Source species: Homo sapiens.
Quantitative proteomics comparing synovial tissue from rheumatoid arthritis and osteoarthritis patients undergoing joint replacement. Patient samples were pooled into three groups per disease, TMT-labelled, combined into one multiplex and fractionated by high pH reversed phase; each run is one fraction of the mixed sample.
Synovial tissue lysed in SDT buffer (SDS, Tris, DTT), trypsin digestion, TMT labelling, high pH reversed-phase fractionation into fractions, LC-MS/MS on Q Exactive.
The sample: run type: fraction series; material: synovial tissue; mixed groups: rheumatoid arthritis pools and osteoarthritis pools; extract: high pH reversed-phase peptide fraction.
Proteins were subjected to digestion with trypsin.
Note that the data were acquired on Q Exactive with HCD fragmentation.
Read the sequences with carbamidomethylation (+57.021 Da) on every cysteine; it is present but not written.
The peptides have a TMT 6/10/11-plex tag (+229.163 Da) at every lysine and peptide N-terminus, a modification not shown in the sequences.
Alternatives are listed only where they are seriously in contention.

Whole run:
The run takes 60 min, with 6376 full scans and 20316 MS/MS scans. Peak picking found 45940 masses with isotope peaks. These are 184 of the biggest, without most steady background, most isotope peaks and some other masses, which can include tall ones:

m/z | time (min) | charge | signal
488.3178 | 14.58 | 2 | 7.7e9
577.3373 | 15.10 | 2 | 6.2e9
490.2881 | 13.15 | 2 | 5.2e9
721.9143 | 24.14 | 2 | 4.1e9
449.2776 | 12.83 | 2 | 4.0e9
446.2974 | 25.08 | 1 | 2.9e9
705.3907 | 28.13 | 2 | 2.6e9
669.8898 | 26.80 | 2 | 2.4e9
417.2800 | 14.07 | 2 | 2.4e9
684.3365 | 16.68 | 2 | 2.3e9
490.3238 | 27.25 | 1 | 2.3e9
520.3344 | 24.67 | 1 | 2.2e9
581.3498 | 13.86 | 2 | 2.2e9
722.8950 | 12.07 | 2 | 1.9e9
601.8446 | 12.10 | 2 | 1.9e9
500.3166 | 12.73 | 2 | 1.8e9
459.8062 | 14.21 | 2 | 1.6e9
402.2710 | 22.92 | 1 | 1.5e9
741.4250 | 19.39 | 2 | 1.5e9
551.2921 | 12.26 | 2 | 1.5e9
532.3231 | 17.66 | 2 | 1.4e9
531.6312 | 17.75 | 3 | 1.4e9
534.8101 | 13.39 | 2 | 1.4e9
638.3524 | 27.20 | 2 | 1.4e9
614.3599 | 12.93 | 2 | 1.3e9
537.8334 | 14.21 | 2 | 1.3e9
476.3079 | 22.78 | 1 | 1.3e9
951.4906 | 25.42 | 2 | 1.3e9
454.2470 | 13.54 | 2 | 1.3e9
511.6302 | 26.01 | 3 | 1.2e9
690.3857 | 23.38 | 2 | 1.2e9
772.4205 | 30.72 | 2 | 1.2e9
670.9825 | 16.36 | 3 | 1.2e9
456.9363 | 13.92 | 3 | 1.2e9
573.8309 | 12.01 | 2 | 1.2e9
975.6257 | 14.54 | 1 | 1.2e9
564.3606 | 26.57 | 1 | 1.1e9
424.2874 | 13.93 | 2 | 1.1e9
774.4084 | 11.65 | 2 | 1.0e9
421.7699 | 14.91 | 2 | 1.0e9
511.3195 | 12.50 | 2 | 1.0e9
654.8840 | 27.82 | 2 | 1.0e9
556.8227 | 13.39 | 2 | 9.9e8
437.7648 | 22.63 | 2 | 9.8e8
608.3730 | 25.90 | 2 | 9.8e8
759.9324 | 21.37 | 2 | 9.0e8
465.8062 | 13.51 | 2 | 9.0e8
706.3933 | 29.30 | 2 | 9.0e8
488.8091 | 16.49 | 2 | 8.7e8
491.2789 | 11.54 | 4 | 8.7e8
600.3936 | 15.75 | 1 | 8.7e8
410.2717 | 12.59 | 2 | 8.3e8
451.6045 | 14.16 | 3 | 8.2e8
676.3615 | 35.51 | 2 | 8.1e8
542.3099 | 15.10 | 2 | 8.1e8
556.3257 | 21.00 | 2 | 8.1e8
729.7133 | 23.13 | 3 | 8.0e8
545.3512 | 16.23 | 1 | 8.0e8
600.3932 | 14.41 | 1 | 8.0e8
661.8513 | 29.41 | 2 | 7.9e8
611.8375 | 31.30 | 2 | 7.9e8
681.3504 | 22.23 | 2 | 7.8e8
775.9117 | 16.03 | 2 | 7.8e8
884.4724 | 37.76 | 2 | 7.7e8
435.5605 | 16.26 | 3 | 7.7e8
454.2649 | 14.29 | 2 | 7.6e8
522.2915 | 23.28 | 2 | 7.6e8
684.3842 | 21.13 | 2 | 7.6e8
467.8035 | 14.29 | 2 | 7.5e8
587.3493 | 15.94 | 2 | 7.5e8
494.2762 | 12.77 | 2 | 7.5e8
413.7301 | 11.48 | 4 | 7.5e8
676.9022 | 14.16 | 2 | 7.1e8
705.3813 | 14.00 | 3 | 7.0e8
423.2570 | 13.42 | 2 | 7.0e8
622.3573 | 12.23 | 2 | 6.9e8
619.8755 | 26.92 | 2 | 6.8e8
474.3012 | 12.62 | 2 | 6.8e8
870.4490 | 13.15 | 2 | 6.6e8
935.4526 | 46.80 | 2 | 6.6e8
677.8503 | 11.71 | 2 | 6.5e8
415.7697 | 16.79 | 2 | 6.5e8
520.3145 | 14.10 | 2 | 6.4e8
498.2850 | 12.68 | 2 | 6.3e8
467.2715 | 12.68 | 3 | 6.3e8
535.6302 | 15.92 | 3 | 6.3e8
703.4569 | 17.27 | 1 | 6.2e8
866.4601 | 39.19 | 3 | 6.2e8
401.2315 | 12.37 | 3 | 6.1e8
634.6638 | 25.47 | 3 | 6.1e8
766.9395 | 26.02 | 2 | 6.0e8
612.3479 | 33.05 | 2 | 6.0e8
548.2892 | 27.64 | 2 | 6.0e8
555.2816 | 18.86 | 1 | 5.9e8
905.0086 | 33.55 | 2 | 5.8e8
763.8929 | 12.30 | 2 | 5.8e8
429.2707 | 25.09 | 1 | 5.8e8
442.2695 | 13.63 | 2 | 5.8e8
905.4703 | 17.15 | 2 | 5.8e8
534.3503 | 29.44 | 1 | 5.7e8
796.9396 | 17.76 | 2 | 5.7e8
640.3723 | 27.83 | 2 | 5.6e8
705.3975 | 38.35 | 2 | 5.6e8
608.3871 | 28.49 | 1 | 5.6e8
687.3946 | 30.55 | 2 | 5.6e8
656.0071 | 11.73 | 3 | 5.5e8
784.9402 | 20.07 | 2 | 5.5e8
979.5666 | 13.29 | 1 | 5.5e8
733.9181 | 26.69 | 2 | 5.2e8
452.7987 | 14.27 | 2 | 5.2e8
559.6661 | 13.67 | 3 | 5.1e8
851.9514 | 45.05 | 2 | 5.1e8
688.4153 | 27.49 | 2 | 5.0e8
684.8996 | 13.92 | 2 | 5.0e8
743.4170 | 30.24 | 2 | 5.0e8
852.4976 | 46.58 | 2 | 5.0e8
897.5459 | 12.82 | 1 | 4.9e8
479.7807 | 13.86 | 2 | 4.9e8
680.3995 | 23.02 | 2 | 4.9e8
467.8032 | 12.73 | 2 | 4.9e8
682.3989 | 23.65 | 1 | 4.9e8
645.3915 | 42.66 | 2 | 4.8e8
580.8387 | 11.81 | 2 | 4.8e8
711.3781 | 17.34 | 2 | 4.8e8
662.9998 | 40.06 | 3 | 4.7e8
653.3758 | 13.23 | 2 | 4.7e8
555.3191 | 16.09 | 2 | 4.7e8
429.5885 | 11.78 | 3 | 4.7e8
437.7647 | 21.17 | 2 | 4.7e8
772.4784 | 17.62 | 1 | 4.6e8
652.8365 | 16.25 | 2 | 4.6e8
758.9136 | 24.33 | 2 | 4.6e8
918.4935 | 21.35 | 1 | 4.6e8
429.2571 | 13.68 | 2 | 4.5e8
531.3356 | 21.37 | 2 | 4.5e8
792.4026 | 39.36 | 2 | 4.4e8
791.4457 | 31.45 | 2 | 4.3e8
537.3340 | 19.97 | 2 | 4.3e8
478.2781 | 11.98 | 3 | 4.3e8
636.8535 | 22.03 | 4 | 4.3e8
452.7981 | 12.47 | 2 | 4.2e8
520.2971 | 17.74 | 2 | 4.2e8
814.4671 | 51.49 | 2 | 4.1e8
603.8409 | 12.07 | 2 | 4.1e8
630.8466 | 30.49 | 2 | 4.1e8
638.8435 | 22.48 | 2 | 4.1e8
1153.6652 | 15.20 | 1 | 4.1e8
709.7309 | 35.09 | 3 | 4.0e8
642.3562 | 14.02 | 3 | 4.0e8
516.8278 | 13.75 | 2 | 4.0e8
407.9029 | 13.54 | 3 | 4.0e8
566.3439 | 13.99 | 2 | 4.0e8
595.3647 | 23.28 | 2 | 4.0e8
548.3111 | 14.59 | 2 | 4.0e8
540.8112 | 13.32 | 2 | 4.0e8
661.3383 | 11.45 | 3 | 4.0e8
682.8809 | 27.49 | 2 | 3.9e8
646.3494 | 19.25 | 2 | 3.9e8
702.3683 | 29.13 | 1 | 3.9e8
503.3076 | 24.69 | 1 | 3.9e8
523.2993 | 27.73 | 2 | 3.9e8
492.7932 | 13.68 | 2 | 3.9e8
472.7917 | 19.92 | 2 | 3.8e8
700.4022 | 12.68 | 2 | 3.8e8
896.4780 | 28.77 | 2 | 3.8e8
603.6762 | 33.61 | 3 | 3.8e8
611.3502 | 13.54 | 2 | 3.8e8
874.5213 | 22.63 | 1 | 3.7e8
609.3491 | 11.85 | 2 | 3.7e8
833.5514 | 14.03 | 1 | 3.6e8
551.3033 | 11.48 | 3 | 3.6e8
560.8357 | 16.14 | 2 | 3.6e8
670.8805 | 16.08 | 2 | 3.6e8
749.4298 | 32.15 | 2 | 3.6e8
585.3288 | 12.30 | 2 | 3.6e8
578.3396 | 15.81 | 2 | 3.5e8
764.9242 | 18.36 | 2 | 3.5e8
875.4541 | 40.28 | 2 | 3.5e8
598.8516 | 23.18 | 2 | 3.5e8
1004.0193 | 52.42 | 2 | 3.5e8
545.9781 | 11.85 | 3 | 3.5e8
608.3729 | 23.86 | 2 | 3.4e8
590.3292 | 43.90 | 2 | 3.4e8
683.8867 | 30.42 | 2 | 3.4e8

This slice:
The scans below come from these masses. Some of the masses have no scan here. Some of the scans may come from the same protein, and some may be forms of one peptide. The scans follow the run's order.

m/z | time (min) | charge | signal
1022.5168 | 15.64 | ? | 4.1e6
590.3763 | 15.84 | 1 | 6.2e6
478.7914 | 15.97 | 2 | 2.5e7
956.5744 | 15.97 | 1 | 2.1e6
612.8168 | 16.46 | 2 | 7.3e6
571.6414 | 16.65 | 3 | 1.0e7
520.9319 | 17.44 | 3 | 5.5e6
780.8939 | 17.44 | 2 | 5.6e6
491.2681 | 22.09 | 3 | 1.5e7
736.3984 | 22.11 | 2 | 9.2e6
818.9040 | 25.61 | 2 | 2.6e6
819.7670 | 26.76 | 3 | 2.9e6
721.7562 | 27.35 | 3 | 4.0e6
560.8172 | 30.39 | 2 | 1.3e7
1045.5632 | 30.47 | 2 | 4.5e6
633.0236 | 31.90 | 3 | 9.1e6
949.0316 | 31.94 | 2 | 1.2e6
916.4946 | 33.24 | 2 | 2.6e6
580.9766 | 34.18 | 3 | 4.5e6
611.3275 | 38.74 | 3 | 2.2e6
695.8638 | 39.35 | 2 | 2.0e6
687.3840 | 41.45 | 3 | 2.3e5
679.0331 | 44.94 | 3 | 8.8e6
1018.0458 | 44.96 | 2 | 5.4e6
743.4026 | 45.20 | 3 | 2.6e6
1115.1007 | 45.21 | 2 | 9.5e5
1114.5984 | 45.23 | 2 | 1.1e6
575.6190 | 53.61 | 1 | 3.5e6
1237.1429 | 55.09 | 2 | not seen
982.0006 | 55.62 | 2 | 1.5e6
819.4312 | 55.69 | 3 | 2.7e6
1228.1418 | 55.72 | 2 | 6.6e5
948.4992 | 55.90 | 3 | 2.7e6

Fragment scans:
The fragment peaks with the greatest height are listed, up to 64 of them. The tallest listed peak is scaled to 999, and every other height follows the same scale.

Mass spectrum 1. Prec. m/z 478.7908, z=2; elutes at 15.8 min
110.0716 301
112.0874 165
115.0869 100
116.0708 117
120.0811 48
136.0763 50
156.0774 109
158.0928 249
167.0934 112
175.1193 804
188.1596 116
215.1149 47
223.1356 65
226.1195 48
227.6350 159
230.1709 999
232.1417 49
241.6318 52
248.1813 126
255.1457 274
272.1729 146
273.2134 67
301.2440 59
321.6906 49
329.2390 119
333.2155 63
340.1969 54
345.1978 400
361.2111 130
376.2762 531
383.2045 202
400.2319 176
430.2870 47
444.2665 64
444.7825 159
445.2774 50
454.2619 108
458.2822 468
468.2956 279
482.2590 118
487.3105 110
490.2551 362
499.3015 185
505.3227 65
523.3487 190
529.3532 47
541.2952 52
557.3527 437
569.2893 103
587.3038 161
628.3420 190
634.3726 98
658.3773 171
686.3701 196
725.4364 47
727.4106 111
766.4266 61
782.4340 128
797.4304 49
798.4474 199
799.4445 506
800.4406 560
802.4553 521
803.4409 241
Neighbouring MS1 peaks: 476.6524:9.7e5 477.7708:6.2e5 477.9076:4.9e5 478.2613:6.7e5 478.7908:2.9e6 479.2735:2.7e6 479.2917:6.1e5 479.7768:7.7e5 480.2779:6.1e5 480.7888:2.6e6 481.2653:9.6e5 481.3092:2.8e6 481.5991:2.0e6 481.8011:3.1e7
Leading candidate: VEVPAGR
Match probability: 0.99
Not ruled out: none
Ions assigned: 230.1709: tag ion | 175.1193: y1 | 458.2822: b2 | 557.3527: b3 | 158.0928: y1-NH3 | 383.2045: y4-NH3 | 628.3420: y6 | 499.3015: y5 | 400.2319: y4 | 112.0874: imm(R-NH3) | 329.2390: b1 | 301.2440: a1 | 232.1417: y2 | 226.1195: internal PAG | 529.3532: a3 | 430.2870: a2 | 215.1149: y2-NH3 | 725.4364: b5

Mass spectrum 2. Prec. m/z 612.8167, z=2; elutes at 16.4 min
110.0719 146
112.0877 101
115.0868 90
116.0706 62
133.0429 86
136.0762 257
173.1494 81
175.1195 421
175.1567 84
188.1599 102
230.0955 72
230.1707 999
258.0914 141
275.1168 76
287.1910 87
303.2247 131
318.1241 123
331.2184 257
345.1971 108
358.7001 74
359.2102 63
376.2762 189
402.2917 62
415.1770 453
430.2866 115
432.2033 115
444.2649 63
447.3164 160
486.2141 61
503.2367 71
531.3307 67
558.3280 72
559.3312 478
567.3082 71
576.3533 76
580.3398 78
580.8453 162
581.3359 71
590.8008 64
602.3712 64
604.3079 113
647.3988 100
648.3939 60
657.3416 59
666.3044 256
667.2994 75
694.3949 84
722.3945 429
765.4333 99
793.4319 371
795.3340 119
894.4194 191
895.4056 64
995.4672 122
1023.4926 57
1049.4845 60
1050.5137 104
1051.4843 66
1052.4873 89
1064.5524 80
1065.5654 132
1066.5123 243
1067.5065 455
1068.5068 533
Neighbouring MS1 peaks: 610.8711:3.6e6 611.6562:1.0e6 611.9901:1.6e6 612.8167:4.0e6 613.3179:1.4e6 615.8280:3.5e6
Leading candidate: TVEYAPCR
Match probability: 0.99
Not ruled out: none
Ions assigned: 230.1707: tag ion | 559.3312: b3 | 415.1770: y3-NH3 | 722.3945: b4 | 175.1195: y1 | 793.4319: b5 | 331.2184: b1 | 136.0762: imm(Y) | 666.3044: y5 | 894.4194: y7 | 258.0914: internal PC | 303.2247: a1 | 318.1241: y2-NH3 | 432.2033: y3 | 430.2866: b2 | 604.3079: parent-NH3++ | 1050.5137: b7 | 112.0877: imm(R-NH3) | 765.4333: a5 | 133.0429: imm(C(cam)) | 694.3949: a4 | 230.0955: internal PC-CO | 503.2367: y4 | 531.3307: a3 | 402.2917: a2 | 486.2141: y4-NH3

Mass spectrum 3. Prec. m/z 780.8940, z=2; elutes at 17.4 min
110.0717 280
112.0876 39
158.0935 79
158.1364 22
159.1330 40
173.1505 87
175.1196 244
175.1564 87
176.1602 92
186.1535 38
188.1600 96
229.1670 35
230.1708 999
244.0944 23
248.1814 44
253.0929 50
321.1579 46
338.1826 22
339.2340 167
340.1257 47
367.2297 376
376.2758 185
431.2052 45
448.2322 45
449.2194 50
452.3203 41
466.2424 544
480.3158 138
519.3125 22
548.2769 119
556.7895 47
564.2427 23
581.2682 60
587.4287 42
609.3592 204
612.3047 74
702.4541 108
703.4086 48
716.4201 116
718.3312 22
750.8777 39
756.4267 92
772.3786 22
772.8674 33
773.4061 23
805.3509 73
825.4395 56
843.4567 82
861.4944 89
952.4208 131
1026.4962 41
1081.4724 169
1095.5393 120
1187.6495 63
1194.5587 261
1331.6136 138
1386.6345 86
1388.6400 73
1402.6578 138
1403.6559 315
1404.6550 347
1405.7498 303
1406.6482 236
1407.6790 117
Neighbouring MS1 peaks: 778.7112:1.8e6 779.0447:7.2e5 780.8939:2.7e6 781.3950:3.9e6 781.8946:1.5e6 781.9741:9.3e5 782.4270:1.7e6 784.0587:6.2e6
Leading candidate: HLEFSHDQYR
Match probability: 0.99
Not ruled out: none
Ions assigned: 230.1708: tag ion | 466.2424: y3 | 367.2297: b1 | 110.0717: imm(H) | 1194.5587: y9 | 175.1196: y1 | 609.3592: b3 | 1081.4724: y8 | 339.2340: a1 | 480.3158: b2 | 952.4208: y7 | 1095.5393: b7 | 548.2769: b7++ | 756.4267: b4 | 843.4567: b5 | 158.0935: y1-NH3 | 612.3047: b8++ | 581.2682: y4 | 825.4395: b5-H2O | 253.0929: internal HD | 449.2194: y3-NH3 | 340.1257: internal SHD | 321.1579: y2-NH3 | 448.2322: y3-H2O | 452.3203: a2 | 112.0876: imm(R-NH3) | 244.0944: internal DQ | 564.2427: y4-NH3 | 772.3786: parent-NH3++ | 338.1826: y2 | 718.3312: y5

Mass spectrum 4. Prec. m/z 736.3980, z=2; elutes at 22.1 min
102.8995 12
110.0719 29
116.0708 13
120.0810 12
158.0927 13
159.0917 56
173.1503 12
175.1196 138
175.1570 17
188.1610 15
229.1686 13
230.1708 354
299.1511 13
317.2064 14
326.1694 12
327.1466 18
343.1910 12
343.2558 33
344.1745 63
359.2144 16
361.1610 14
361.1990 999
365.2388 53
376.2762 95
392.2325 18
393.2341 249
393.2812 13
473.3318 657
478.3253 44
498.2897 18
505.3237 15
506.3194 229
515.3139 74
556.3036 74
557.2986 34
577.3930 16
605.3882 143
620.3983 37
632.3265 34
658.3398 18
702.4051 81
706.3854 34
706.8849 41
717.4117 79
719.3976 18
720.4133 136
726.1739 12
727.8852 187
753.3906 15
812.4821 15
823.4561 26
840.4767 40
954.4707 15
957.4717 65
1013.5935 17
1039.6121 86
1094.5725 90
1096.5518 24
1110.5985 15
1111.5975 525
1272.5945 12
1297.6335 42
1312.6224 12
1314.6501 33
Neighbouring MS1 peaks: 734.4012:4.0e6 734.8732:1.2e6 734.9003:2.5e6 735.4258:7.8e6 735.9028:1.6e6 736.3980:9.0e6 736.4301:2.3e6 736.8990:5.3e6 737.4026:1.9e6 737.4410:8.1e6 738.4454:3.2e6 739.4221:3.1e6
Leading candidate: ERPVEVGDWR
Match probability: 0.95
Not ruled out: none
Ions assigned: 361.1990: y2 | 1111.5975: b8 | 230.1708: tag ion | 727.8852: parent-NH3++ | 175.1196: y1 | 1094.5725: b8-NH3 | 515.3139: b2 | 556.3036: b8++ | 957.4717: y8 | 344.1745: y2-NH3 | 159.0917: imm(W) | 840.4767: b5 | 557.2986: y9++ | 632.3265: y5 | 823.4561: b5-NH3 | 1096.5518: y9-NH3 | 498.2897: b2-NH3 | 359.2144: b1 | 812.4821: a5 | 158.0927: y1-NH3 | 326.1694: internal PVE | 343.1910: y2-H2O

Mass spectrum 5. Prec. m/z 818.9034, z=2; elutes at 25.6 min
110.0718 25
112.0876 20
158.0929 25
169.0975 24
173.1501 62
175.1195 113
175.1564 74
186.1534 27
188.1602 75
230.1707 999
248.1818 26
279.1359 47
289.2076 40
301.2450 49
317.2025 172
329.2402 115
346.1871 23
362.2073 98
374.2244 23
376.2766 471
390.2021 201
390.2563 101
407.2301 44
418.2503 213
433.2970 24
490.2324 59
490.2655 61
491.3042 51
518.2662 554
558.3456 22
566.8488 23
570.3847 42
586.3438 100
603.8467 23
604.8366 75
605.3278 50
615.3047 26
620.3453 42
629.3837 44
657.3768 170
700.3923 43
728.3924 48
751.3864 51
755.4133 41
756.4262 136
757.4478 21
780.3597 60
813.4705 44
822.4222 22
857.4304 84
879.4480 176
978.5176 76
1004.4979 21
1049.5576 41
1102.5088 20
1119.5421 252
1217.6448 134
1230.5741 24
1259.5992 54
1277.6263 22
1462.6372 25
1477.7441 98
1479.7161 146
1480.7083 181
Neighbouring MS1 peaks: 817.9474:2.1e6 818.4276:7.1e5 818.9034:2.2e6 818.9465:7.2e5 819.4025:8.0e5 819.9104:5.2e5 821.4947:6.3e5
Leading candidate: CQPIEFDATGNR
Match probability: 0.99
Not ruled out: none
Ions assigned: 230.1707: tag ion | 518.2662: b2 | 1119.5421: b7 | 390.2021: b1 | 175.1195: y1 | 362.2073: a1 | 857.4304: b5 | 490.2655: a2 | 780.3597: y7 | 728.3924: b4 | 615.3047: b3 | 158.0929: y1-NH3 | 1230.5741: y11-NH3 | 346.1871: y3 | 1004.4979: b6 | 1102.5088: b7-NH3 | 112.0876: imm(R-NH3)
Looks chimeric with: STPAAVGAMEDK, charge 2, m/z 817.95; its peaks: 376.2766: y1 | 418.2503: b2 | 491.3042: y2 | 620.3453: y3 | 657.3768: b5 | 751.3864: y4 | 813.4705: b7 | 822.4222: y5 | 879.4480: y6 | 978.5176: y7 | 1217.6448: y10

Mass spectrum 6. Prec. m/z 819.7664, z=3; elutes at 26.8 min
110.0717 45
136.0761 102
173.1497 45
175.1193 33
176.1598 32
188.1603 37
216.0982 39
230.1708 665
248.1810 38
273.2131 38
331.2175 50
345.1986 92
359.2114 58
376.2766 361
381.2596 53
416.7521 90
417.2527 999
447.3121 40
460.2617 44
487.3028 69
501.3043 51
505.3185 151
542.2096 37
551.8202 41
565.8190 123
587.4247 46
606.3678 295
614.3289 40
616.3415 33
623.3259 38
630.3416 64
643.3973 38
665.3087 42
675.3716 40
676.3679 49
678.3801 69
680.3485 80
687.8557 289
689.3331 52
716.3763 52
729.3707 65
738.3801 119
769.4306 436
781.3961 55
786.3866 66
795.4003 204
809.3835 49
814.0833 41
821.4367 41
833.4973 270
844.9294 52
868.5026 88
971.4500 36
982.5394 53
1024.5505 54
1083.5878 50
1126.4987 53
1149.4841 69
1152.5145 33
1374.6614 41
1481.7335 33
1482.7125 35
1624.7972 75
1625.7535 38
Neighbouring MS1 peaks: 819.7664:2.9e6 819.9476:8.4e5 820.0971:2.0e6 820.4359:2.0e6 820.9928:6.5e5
Leading candidate: KMDPAEEDTNVYTEK
Match probability: 0.99
Not ruled out: none
Ions assigned: 417.2527: b3++ | 230.1708: tag ion | 769.4306: y4 | 376.2766: y1 | 606.3678: y3 | 687.8557: b8++ | 833.4973: b3 | 795.4003: b10++ | 505.3185: y2 | 565.8190: b6++ | 738.3801: b9++ | 136.0761: imm(Y) | 868.5026: y5 | 1624.7972: y12 | 487.3028: y2-H2O | 786.3866: b10-H2O++ | 729.3707: b9-H2O++ | 630.3416: b7++ | 982.5394: y6 | 844.9294: b11++ | 501.3043: b5++ | 1083.5878: y7 | 587.4247: b1 | 814.0833: parent-NH3+++ | 216.0982: internal TN | 542.2096: internal PAEED

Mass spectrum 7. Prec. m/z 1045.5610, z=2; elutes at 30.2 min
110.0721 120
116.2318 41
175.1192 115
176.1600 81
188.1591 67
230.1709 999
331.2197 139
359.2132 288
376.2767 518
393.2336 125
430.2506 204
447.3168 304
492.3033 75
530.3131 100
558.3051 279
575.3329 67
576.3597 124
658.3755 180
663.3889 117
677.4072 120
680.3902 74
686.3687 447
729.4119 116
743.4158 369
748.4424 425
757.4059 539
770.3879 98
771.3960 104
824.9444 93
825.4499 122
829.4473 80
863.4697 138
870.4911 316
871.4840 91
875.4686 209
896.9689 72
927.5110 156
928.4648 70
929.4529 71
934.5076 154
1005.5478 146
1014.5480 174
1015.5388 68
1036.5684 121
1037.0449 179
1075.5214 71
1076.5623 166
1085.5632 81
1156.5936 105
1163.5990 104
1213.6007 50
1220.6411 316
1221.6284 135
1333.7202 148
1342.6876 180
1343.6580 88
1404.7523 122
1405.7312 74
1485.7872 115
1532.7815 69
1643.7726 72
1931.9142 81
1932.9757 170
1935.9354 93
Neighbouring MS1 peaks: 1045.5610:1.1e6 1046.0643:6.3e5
Leading candidate: EAQQALGSAAADATEAK
Match probability: 0.99
Not ruled out: none
Ions assigned: 230.1709: tag ion | 757.4059: b5 | 376.2767: y1 | 686.3687: b4 | 748.4424: y5 | 1220.6411: y11 | 870.4911: b6 | 447.3168: y2 | 359.2132: b1 | 558.3051: b3 | 430.2506: b2 | 1342.6876: b12 | 658.3755: a4 | 1037.0449: parent-NH3++ | 1014.5480: b8 | 1076.5623: y9 | 927.5110: b7 | 934.5076: y7 | 1333.7202: y12 | 1005.5478: y8 | 331.2197: a1 | 863.4697: y6 | 576.3597: y3 | 1404.7523: y13 | 1036.5684: parent-H2O++ | 677.4072: y4 | 729.4119: a5 | 1163.5990: y10 | 530.3131: a3 | 1085.5632: b9

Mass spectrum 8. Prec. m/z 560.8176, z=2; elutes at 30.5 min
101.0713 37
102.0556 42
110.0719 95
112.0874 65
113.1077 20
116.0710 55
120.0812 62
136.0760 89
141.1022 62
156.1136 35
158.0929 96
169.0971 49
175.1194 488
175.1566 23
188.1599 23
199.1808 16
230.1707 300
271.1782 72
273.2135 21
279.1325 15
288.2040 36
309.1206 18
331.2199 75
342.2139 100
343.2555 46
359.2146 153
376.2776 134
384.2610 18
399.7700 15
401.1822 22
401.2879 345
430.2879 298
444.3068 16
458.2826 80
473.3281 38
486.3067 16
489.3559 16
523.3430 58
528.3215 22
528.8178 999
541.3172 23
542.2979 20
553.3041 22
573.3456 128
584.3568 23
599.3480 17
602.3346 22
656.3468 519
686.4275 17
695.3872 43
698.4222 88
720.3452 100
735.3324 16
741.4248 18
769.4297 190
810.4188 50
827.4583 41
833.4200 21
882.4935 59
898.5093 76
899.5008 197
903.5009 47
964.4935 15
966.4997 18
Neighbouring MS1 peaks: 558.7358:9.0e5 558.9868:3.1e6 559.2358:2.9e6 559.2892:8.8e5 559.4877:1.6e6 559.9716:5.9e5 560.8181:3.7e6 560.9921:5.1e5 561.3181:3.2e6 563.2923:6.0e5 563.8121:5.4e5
Leading candidate: EVM[+15.9949]DLLR
Match probability: 0.98
Not ruled out: none
Ions assigned: 528.8178: parent-CH4SO++ | 656.3468: b4-CH4SO | 175.1194: y1 | 401.2879: y3 | 230.1707: tag ion | 430.2879: a2 | 769.4297: b5-CH4SO | 359.2146: b1 | 720.3452: b4 | 158.0929: y1-NH3 | 698.4222: y6-CH4SO | 458.2826: b2 | 331.2199: a1 | 271.1782: y2-NH3 | 112.0874: imm(R-NH3) | 102.0556: imm(E) | 288.2040: y2 | 541.3172: b3-CH4SO | 384.2610: y3-NH3

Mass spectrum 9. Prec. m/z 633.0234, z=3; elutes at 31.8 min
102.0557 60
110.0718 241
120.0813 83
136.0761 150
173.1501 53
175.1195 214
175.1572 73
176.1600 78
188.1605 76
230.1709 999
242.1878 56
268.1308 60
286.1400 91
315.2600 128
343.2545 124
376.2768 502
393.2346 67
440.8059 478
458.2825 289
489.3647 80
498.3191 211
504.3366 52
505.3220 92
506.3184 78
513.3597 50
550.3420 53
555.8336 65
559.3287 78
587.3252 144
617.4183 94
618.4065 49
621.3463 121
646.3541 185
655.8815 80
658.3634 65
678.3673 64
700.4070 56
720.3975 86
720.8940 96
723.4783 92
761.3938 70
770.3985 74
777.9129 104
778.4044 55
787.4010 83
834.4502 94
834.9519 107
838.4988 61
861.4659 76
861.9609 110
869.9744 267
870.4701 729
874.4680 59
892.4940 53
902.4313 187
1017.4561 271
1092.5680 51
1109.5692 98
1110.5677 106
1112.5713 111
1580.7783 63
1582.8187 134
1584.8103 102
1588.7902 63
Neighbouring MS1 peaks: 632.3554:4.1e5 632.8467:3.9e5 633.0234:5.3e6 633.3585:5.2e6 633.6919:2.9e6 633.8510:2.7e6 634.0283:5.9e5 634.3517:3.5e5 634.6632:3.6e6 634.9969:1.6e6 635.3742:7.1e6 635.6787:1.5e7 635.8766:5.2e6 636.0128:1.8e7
Leading candidate: LDEAEDDFKK
Match probability: 0.99
Not ruled out: none
Ions assigned: 230.1709: tag ion | 376.2768: y1 | 440.8059: y3++ | 458.2825: b2 | 1017.4561: b7 | 498.3191: y4++ | 902.4313: b6 | 587.3252: b3 | 315.2600: a1 | 343.2545: b1 | 777.9129: y9++ | 720.8940: y8++ 13C | 720.3975: y8++ | 120.0813: imm(F) | 787.4010: b5 | 655.8815: y7++ | 559.3287: a3 | 761.3938: b9++ | 555.8336: y5++ | 658.3634: b4 | 102.0557: imm(E)

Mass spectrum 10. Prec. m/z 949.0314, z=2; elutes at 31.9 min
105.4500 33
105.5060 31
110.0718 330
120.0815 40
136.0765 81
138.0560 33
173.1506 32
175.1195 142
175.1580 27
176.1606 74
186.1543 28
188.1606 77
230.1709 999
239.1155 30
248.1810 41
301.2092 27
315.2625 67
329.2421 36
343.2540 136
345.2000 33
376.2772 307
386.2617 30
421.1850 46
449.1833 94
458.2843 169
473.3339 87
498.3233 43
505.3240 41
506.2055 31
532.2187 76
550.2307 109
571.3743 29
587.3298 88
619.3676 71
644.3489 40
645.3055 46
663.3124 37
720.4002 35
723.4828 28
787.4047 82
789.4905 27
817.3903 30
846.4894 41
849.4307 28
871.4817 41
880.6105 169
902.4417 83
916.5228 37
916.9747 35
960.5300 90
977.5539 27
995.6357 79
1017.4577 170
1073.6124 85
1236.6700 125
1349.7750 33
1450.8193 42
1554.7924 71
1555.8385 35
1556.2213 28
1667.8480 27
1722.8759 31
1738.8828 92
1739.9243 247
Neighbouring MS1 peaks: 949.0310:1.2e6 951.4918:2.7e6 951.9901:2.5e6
The same neutral mass as scan 9, in a different charge state and at about the same time. Recurring here: scan 9's b1, b2, b3, b5, b6, b7, y1 and y8++.
Leading candidate: LDEAEDDFKK
Match probability: 0.99
Not ruled out: none
Ions assigned: 230.1709: tag ion | 376.2772: y1 | 1017.4577: b7 | 880.6105: y3 | 458.2843: b2 | 343.2540: b1 | 587.3298: b3 | 902.4417: b6 | 787.4047: b5 | 995.6357: y4 | 1554.7924: y9 | 315.2625: a1 | 120.0815: imm(F) | 720.4002: y8++

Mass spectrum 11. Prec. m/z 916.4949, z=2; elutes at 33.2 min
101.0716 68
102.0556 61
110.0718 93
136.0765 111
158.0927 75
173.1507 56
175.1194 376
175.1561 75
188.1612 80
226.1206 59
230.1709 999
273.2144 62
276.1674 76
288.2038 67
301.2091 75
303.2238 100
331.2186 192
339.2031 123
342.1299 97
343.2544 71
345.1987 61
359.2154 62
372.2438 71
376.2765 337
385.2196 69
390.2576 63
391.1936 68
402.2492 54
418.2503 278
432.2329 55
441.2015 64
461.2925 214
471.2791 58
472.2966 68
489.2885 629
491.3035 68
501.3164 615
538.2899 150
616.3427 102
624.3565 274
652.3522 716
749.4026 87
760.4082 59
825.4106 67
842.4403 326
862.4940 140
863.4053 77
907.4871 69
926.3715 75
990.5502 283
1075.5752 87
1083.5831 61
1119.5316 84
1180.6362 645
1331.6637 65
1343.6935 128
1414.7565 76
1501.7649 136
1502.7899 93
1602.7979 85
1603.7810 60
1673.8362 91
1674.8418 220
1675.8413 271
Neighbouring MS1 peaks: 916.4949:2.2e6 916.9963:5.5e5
Leading candidate: TSAYPLQPEDVNLR
Match probability: 0.99
Not ruled out: none
Ions assigned: 230.1709: tag ion | 652.3522: b4 | 1180.6362: y10 | 489.2885: b3 | 501.3164: y4 | 175.1194: y1 | 842.4403: y7 | 990.5502: b7 | 418.2503: b2 | 624.3565: a4 | 461.2925: a3 | 331.2186: b1 | 862.4940: b6 | 1501.7649: y13 | 1343.6935: y11 | 339.2031: internal PLQ | 136.0765: imm(Y) | 616.3427: y5 | 303.2238: a1 | 342.1299: internal PED | 749.4026: b5 | 158.0927: y1-NH3 | 385.2196: y3-NH3 | 907.4871: parent-H2O++ | 101.0716: imm(Q) | 825.4106: y7-NH3 | 288.2038: y2 | 1331.6637: b10 | 441.2015: internal PEDV | 390.2576: a2 | 102.0556: imm(E) | 1083.5831: y9 | 226.1206: internal QP | 471.2791: b3-H2O | 402.2492: y3

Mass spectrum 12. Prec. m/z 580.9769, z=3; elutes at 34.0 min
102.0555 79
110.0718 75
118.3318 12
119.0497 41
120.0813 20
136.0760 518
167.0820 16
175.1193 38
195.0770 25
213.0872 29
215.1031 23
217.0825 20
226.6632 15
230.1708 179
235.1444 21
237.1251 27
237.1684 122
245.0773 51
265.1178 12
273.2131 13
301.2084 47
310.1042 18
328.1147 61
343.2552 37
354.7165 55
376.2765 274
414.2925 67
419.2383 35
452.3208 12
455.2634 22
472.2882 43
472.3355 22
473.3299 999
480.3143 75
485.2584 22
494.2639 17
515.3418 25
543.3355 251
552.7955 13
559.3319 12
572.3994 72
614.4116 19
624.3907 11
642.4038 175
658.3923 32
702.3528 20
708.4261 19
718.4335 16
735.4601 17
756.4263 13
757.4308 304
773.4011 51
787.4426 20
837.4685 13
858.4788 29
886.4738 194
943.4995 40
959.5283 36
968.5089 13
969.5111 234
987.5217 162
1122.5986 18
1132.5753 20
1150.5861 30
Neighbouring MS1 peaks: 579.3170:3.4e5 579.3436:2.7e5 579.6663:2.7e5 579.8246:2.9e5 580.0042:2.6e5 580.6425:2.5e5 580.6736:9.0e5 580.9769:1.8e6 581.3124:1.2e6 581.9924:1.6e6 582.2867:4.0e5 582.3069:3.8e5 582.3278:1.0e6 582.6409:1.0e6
Leading candidate: LHIDEMDSVPTVR
Match probability: 0.90
Not ruled out: none
Ions assigned: 230.1708: tag ion | 102.0555: imm(E) | 110.0718: imm(H) | 480.3143: b2 | 354.7165: b4++ | 472.2882: y4 | 175.1193: y1 | 343.2552: b1 | 419.2383: b5++ | 658.3923: y6 | 455.2634: y4-NH3 | 708.4261: b4 | 837.4685: b5 | 968.5089: b6 | 452.3208: a2

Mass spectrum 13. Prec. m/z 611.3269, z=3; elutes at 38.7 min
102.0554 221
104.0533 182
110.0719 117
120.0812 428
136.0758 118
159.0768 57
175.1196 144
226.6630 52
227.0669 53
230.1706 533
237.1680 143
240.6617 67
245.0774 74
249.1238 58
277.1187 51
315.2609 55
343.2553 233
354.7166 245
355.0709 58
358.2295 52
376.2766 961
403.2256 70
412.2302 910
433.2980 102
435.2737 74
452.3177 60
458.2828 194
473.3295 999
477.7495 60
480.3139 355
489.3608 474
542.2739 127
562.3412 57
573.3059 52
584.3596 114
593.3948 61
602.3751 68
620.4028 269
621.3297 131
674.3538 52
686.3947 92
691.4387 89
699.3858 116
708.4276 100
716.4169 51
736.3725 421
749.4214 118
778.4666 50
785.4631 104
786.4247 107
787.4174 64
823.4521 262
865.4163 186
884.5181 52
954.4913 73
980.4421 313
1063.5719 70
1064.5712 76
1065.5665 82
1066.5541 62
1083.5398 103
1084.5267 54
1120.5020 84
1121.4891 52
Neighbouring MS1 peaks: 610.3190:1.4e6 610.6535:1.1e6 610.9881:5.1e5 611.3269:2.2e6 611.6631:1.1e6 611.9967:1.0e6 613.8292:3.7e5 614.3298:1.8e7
Leading candidate: LHIDDMEFEPK
Match probability: 0.99
Not ruled out: none
Ions assigned: 473.3295: y2 | 376.2766: y1 | 412.2302: b5++ | 230.1706: tag ion | 120.0812: imm(F) | 480.3139: b2 | 823.4521: b5 | 354.7166: b4++ | 343.2553: b1 | 102.0554: imm(E) | 104.0533: imm(M) | 237.1680: y2++ | 542.2739: b7++ | 110.0719: imm(H) | 584.3596: y3-H2O | 1083.5398: b7 | 708.4276: b4 | 954.4913: b6 | 403.2256: b5-H2O++ | 602.3751: y3 | 240.6617: b2++ | 593.3948: b3 | 477.7495: b6++ | 452.3177: a2 | 249.1238: internal EF-CO | 315.2609: a1 | 277.1187: internal EF

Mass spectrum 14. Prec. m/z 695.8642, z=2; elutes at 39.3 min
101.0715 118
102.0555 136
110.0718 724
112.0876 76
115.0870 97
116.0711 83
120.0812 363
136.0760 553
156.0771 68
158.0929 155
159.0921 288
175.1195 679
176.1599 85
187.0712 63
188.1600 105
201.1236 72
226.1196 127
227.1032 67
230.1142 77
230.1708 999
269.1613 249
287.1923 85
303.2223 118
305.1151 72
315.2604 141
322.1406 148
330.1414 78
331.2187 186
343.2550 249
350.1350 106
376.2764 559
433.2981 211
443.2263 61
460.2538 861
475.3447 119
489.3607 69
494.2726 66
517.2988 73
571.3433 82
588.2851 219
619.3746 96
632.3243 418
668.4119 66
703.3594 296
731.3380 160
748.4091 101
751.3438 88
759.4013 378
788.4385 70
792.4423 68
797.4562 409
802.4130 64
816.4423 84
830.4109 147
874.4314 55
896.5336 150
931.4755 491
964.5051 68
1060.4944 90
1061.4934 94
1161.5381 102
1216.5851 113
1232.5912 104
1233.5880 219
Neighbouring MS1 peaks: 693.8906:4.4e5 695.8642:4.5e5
Leading candidate: TWDALDLGDR
Match probability: 0.99
Not ruled out: none
Ions assigned: 230.1708: tag ion | 460.2538: y4 | 175.1195: y1 | 931.4755: b6 | 632.3243: b3 | 759.4013: y7 | 703.3594: b4 | 159.0921: imm(W) | 331.2187: b1 | 158.0929: y1-NH3 | 303.2223: a1 | 1061.4934: y9 13C | 1060.4944: y9 | 816.4423: b5 | 330.1414: y3-NH3 | 112.0876: imm(R-NH3) | 517.2988: b2 | 443.2263: y4-NH3 | 874.4314: y8

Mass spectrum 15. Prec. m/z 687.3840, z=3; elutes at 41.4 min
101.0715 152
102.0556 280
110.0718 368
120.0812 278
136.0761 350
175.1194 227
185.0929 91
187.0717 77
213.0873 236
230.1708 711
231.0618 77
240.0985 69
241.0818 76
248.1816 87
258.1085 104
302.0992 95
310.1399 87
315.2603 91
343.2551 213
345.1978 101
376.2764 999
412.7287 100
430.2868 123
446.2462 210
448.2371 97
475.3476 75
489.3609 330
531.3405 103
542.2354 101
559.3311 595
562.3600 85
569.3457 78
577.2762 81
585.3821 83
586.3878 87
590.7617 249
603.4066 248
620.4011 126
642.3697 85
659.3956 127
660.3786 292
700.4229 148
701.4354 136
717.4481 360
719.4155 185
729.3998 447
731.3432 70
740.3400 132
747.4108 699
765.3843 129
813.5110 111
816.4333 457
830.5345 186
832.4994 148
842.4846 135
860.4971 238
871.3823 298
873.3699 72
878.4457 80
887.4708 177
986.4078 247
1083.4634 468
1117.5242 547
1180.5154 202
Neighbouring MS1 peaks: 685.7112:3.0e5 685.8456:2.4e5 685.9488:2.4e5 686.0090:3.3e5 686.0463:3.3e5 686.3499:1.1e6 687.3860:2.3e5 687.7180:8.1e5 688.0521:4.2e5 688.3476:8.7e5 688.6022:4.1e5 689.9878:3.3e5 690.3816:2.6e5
Leading candidate: DTLQEAN[+0.9840]DILNNLK
Match probability: 0.95
Not ruled out: none
Ions assigned: 376.2764: y1 | 230.1708: tag ion | 559.3311: b3 | 1117.5242: b8 | 816.4333: b5 | 717.4481: y4 | 489.3609: y2 | 102.0556: imm(E) | 603.4066: y3 | 446.2462: b2 | 830.5345: y5 | 887.4708: b6 | 101.0715: imm(Q) | 700.4229: y4-NH3 | 813.5110: y5-NH3 | 531.3405: a3 | 345.1978: b1 | 302.0992: internal AN[+0.9840]D

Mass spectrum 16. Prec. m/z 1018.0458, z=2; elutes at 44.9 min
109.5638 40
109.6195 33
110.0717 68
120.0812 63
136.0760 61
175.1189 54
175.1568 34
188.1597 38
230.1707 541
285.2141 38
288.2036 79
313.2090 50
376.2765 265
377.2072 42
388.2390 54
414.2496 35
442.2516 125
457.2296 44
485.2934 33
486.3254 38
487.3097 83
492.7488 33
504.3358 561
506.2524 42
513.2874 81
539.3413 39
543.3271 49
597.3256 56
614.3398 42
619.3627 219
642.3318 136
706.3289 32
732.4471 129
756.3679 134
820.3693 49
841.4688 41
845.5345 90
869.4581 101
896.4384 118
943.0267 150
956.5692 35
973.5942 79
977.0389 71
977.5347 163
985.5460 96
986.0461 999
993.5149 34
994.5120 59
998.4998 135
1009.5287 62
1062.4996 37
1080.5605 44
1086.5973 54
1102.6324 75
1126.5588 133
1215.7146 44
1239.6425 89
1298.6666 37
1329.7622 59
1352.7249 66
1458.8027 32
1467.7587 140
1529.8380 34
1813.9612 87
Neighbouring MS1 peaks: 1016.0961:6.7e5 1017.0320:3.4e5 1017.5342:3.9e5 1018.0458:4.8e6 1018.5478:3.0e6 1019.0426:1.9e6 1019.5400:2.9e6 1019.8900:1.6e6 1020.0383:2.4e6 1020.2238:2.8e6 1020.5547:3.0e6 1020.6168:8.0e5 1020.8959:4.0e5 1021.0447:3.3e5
Leading candidate: M[+15.9949]EAENLEQLIDQK
Match probability: 0.99
Not ruled out: none
Ions assigned: 986.0461: parent-CH4SO++ | 504.3358: y2 | 230.1707: tag ion | 376.2765: y1 | 619.3627: y3 | 1467.7587: b11-CH4SO | 642.3318: b4-CH4SO | 998.4998: b7-CH4SO | 1126.5588: b8-CH4SO | 732.4471: y4 | 442.2516: b2-CH4SO | 869.4581: b6-CH4SO | 845.5345: y5 | 1239.6425: b9-CH4SO | 487.3097: y2-NH3 | 513.2874: b3-CH4SO | 973.5942: y6 | 1102.6324: y7 | 1352.7249: b10-CH4SO | 1009.5287: parent-NH3++ | 1329.7622: y9 | 820.3693: b5 | 1215.7146: y8 | 506.2524: b2 | 377.2072: b1 | 486.3254: y2-H2O | 1062.4996: b7 | 956.5692: y6-NH3 | 1529.8380: y11 | 706.3289: b4 | 1458.8027: y10

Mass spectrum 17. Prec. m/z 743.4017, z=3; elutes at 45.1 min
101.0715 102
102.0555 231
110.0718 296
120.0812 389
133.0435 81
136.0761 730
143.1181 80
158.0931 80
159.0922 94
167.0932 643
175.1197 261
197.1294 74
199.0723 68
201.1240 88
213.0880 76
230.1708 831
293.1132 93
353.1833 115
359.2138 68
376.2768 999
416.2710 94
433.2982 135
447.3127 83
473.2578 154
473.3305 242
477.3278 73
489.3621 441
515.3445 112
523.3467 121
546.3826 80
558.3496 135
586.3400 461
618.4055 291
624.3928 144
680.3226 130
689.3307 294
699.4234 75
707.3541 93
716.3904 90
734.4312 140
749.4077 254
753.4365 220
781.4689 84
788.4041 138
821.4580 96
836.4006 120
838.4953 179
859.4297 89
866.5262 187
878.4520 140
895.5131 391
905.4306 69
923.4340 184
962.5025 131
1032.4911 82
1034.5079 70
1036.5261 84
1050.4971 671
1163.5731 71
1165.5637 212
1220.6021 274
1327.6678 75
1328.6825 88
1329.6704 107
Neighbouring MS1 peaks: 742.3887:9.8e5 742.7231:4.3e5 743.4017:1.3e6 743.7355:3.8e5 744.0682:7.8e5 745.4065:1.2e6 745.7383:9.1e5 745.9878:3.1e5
Leading candidate: ENIYEGDLGLGGYELK
Match probability: 0.99
Not ruled out: none
Ions assigned: 376.2768: y1 | 230.1708: tag ion | 136.0761: imm(Y) | 1050.4971: b7 | 586.3400: b3 | 489.3621: y2 | 895.5131: y6 | 618.4055: y3 | 1220.6021: b9 | 749.4077: b4 | 102.0555: imm(E) | 838.4953: y5 | 473.2578: b2 | 878.4520: b5 | 558.3496: a3 | 821.4580: y5-NH3 | 293.1132: internal YE | 781.4689: y4 | 1032.4911: b7-H2O | 1163.5731: b8 | 359.2138: b1

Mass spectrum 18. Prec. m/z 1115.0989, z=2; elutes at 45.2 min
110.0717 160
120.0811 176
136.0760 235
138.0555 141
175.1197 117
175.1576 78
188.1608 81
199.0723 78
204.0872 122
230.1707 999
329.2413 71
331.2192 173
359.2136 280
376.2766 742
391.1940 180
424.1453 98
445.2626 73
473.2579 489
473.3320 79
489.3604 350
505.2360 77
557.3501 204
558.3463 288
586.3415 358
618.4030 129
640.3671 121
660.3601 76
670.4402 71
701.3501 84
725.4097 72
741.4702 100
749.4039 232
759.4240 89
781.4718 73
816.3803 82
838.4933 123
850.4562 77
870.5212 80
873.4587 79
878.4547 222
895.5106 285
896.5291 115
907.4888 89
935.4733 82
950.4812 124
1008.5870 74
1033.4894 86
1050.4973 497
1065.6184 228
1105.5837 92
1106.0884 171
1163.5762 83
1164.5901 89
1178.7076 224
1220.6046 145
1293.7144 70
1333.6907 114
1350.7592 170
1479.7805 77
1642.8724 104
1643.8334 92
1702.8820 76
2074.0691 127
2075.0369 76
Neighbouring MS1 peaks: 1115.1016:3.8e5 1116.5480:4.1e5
Leading candidate: ENIYEGDLGLGGYELK isolated at M+1
Match probability: 0.99
Not ruled out: none
Ions assigned: 230.1707: tag ion | 376.2766: y1 | 1050.4973: b7 | 473.2579: b2 | 586.3415: b3 | 489.3604: y2 | 558.3463: a3 | 895.5106: y6 | 359.2136: b1 | 136.0760: imm(Y) | 749.4039: b4 | 1065.6184: y8 | 1178.7076: y9 | 878.4547: b5 | 331.2192: a1 | 1106.0884: parent-NH3++ | 1350.7592: y11 | 1220.6046: b9 | 618.4030: y3 | 838.4933: y5 | 1333.6907: b10 | 1642.8724: y13 | 1105.5837: parent-H2O++ | 1163.5762: b8 | 935.4733: b6 | 1479.7805: y12 | 850.4562: a5 | 1008.5870: y7 | 781.4718: y4 | 445.2626: a2 | 1293.7144: y10

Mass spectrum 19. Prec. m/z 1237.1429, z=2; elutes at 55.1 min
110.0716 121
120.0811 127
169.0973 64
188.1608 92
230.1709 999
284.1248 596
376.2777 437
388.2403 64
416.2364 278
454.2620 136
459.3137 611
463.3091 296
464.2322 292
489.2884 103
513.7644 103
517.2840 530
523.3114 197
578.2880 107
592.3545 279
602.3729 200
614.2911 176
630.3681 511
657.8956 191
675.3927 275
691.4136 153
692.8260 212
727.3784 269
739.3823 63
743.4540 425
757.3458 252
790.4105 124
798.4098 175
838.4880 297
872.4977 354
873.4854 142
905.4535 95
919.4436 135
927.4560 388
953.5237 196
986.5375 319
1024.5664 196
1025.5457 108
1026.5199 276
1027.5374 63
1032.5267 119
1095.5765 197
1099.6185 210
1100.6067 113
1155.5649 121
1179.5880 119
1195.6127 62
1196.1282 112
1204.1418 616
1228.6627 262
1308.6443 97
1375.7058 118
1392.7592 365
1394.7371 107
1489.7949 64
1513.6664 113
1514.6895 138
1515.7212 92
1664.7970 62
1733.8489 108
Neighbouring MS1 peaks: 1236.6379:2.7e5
Leading candidate: GETILENIEFLEDTDM[+15.9949]K isolated at M+2
Match probability: 0.99
Not ruled out: none
Ions assigned: 230.1709: tag ion | 1204.1418: parent-CH4SO++ | 459.3137: y2-CH4SO | 517.2840: b3 | 630.3681: b4 | 376.2777: y1 | 743.4540: b5 | 872.4977: b6 | 986.5375: b7 | 416.2364: b2 | 675.3927: y4-CH4SO | 1228.6627: b9 | 1099.6185: b8 | 602.3729: a4 | 523.3114: y2 | 120.0811: imm(F) | 489.2884: a3 | 388.2403: a2 | 739.3823: y4

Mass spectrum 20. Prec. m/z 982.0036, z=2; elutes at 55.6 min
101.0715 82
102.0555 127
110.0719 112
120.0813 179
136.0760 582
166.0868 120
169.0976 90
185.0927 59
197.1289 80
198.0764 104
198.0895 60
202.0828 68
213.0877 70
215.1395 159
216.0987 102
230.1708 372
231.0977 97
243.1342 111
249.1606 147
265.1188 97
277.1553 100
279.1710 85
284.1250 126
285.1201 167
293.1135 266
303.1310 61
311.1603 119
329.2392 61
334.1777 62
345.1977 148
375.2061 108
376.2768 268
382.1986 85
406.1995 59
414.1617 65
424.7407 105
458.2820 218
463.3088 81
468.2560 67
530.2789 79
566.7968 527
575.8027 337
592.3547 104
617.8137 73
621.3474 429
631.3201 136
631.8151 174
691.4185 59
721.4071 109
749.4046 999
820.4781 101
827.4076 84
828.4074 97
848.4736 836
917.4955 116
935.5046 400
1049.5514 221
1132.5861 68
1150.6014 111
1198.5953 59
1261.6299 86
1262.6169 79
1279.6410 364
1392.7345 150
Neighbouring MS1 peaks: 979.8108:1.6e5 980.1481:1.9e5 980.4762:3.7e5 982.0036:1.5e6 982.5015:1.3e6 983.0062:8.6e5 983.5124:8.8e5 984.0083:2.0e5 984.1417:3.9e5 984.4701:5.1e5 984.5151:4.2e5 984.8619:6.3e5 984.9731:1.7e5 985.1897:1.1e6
Leading candidate: DLYQVSNTELYEIF
Match probability: 0.99
Not ruled out: none
Ions assigned: 749.4046: b4 | 848.4736: b5 | 136.0760: imm(Y) | 621.3474: b3 | 935.5046: b6 | 230.1708: tag ion | 1279.6410: b9 | 293.1135: internal YE | 1049.5514: b7 | 458.2820: b2 | 120.0813: imm(F) | 285.1201: internal SNT-H2O | 215.1395: internal EL-CO | 1392.7345: b10 | 345.1977: b1 | 249.1606: internal LY-CO | 102.0555: imm(E) | 166.0868: y1 | 917.4955: b6-H2O | 243.1342: internal EL | 1150.6014: b8 | 721.4071: a4 | 216.0987: internal NT | 820.4781: a5 | 277.1553: internal LY | 231.0977: internal TE | 265.1188: internal YE-CO | 1261.6299: b9-H2O | 279.1710: y2 | 101.0715: imm(Q) | 1262.6169: b9-NH3 | 213.0877: internal TE-H2O | 1132.5861: b8-H2O | 202.0828: internal SN | 303.1310: internal SNT | 198.0895: internal NT-H2O | 406.1995: internal ELY

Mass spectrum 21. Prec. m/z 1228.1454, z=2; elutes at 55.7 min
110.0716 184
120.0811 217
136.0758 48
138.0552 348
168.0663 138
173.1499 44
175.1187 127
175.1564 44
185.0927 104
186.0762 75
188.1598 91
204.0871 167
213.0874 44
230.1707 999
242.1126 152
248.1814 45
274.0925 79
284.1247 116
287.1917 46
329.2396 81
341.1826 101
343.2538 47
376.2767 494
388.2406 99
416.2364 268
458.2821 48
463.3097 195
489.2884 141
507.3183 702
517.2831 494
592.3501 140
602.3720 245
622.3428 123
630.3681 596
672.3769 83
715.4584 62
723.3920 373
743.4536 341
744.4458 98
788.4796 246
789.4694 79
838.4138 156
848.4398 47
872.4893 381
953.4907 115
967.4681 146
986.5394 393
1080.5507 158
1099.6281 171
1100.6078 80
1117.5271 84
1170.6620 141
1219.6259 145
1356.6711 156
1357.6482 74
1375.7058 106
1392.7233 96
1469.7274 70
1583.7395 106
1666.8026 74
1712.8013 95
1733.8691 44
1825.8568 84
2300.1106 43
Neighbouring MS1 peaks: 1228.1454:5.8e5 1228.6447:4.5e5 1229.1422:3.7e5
Leading candidate: GETILENIEFLEDTDMK
Match probability: 0.99
Not ruled out: none
Ions assigned: 230.1707: tag ion | 507.3183: y2 | 630.3681: b4 | 376.2767: y1 | 517.2831: b3 | 986.5394: b7 | 872.4893: b6 | 723.3920: y4 | 743.4536: b5 | 416.2364: b2 | 602.3720: a4 | 120.0811: imm(F) | 1099.6281: b8 | 1080.5507: y7 | 1356.6711: y9 | 838.4138: y5 | 967.4681: y6 | 1219.6259: parent-NH3++ | 489.2884: a3 | 622.3428: y3 | 388.2406: a2 | 1712.8013: y12 | 1469.7274: y10 | 715.4584: a5 | 287.1917: b1

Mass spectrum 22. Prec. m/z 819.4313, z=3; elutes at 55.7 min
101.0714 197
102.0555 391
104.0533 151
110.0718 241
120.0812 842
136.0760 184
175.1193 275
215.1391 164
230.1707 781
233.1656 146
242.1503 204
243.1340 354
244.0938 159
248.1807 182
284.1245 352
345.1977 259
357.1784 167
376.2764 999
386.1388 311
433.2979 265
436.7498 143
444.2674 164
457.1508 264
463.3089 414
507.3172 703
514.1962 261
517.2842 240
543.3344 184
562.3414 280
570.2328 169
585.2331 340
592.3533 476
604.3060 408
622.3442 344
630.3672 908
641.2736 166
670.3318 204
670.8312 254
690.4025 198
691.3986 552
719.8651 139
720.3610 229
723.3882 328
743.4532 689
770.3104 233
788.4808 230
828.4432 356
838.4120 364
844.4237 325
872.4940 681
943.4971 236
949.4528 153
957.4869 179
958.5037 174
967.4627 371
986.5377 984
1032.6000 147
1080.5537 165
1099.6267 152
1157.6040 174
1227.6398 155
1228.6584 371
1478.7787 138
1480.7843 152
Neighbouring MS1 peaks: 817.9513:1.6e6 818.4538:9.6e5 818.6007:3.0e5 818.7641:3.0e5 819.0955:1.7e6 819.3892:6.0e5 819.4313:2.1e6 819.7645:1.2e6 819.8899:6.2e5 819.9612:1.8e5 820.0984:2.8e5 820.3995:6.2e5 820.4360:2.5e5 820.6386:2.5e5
Leading candidate: GETILENIEFLEDTDMK isolated at M+1
Match probability: 0.99
Not ruled out: none
Ions assigned: 376.2764: y1 | 986.5377: b7 | 630.3672: b4 | 120.0812: imm(F) | 230.1707: tag ion | 507.3172: y2 | 743.4532: b5 | 872.4940: b6 | 102.0555: imm(E) | 1228.6584: b9 | 967.4627: y6 | 838.4120: y5 | 243.1340: internal LE | 622.3442: y3 | 723.3882: y4 | 517.2842: b3 | 357.1784: internal LEN | 1080.5537: y7 | 215.1391: internal TI | 244.0938: internal EN | 949.4528: y6-H2O | 1099.6267: b8 | 104.0533: imm(M)

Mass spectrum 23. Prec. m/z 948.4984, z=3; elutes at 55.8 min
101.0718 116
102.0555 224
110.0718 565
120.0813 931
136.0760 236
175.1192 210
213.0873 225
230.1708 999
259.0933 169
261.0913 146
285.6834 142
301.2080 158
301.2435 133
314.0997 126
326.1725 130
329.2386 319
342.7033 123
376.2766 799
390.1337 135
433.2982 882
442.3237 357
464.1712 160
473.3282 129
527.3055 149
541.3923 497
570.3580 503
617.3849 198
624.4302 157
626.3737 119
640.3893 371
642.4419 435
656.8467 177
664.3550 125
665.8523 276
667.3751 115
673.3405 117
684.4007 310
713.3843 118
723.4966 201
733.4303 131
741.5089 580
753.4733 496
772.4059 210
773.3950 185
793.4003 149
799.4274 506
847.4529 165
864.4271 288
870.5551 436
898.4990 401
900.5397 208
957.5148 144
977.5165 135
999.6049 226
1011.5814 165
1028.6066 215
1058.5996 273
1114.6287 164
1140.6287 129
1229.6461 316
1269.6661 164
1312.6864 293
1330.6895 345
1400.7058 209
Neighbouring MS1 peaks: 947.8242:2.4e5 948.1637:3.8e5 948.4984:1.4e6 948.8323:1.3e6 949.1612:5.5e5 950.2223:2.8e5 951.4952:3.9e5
Leading candidate: VLVTVEEDDTIMEELVDNHGK
Match probability: 0.99
Not ruled out: none
Ions assigned: 230.1708: tag ion | 433.2982: y2 | 376.2766: y1 | 741.5089: b5 | 110.0718: imm(H) | 799.4274: y5 | 570.3580: y3 | 541.3923: b3 | 870.5551: b6 | 642.4419: b4 | 898.4990: y6 | 442.3237: b2 | 1330.6895: b10 | 329.2386: b1 | 1229.6461: b9 | 684.4007: y4 | 1312.6864: b10-H2O | 999.6049: b7 | 102.0555: imm(E) | 1400.7058: y10 | 723.4966: b5-H2O | 259.0933: internal EE | 1011.5814: y7 | 1114.6287: b8 | 1269.6661: y9 | 624.4302: b4-H2O | 261.0913: internal ME | 285.6834: y3++ | 390.1337: internal MEE | 301.2435: a1 | 1140.6287: y8 | 342.7033: y4++ | 667.3751: y4-NH3

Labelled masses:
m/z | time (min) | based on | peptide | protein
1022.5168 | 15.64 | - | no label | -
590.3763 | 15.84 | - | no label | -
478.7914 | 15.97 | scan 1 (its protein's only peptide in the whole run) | VEVPAGR | VWA1 (or a close relative) (rests on one peptide)
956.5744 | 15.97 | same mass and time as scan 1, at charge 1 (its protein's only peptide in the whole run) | VEVPAGR | VWA1 (or a close relative) (rests on one peptide)
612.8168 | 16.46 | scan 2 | TVEYAPCR | ITGAV
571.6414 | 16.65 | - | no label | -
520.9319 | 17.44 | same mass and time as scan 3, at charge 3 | HLEFSHDQYR | NANS
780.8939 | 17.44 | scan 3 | HLEFSHDQYR | NANS
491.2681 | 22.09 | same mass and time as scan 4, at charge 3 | ERPVEVGDWR | TNNI1
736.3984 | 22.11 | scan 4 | ERPVEVGDWR | TNNI1
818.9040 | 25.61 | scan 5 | CQPIEFDATGNR | ITGAV
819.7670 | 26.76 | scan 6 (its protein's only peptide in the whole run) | KMDPAEEDTNVYTEK | SDC2 (rests on one peptide)
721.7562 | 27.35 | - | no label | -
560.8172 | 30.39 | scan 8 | EVM[+15.9949]DLLR | LAMC1
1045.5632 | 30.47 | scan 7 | EAQQALGSAAADATEAK | LAMC1
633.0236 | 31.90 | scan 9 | LDEAEDDFKK | DNAJC3
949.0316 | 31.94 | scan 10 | LDEAEDDFKK | DNAJC3
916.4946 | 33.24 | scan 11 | TSAYPLQPEDVNLR | NANS
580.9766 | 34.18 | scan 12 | LHIDEMDSVPTVR | VCAM1
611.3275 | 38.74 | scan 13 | LHIDDMEFEPK | VCAM1
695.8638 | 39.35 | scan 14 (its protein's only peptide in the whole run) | TWDALDLGDR | NMT1 (rests on one peptide)
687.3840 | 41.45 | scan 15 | DTLQEAN[+0.9840]DILNNLK | LAMC1
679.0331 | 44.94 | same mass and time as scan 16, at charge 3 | M[+15.9949]EAENLEQLIDQK | LAMC1
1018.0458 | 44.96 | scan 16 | M[+15.9949]EAENLEQLIDQK | LAMC1
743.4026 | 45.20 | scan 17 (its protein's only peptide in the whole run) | ENIYEGDLGLGGYELK | SLC9A9 (rests on one peptide)
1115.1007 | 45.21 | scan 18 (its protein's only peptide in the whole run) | ENIYEGDLGLGGYELK isolated at M+1 | SLC9A9 (rests on one peptide)
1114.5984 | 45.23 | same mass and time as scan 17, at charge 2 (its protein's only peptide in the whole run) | ENIYEGDLGLGGYELK | SLC9A9 (rests on one peptide)
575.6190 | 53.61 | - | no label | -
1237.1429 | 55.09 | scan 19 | GETILENIEFLEDTDM[+15.9949]K isolated at M+2 | VCAM1
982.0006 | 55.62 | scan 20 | DLYQVSNTELYEIF | DPYSL3
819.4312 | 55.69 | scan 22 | GETILENIEFLEDTDMK isolated at M+1 | VCAM1
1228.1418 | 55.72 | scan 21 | GETILENIEFLEDTDMK | VCAM1
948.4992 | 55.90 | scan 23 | VLVTVEEDDTIMEELVDNHGK | NANS

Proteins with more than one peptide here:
- Scans 2 and 5: 2 peptides of Integrin alpha-V (ITGAV, P06756). These scans cover residues 97-108 and 166-173 of its 1048 residues.
- Scans 3, 11 and 23: 3 peptides of N-acetylneuraminate-9-phosphate synthase (NANS, Q9NR45). These scans cover residues 87-96, 185-198 and 335-355 of its 359 residues.
- Scans 7, 8, 15 and 16: 4 peptides of Laminin subunit gamma-1 (LAMC1, P11047). These scans cover residues 1081-1087, 1291-1303, 1358-1371 and 1407-1423 of its 1609 residues.
- Scans 12, 13, 19, 21 and 22: 3 peptides of Vascular cell adhesion protein 1 (VCAM1, P19320). These scans cover residues 199-211, 443-459 and 487-497 of its 739 residues.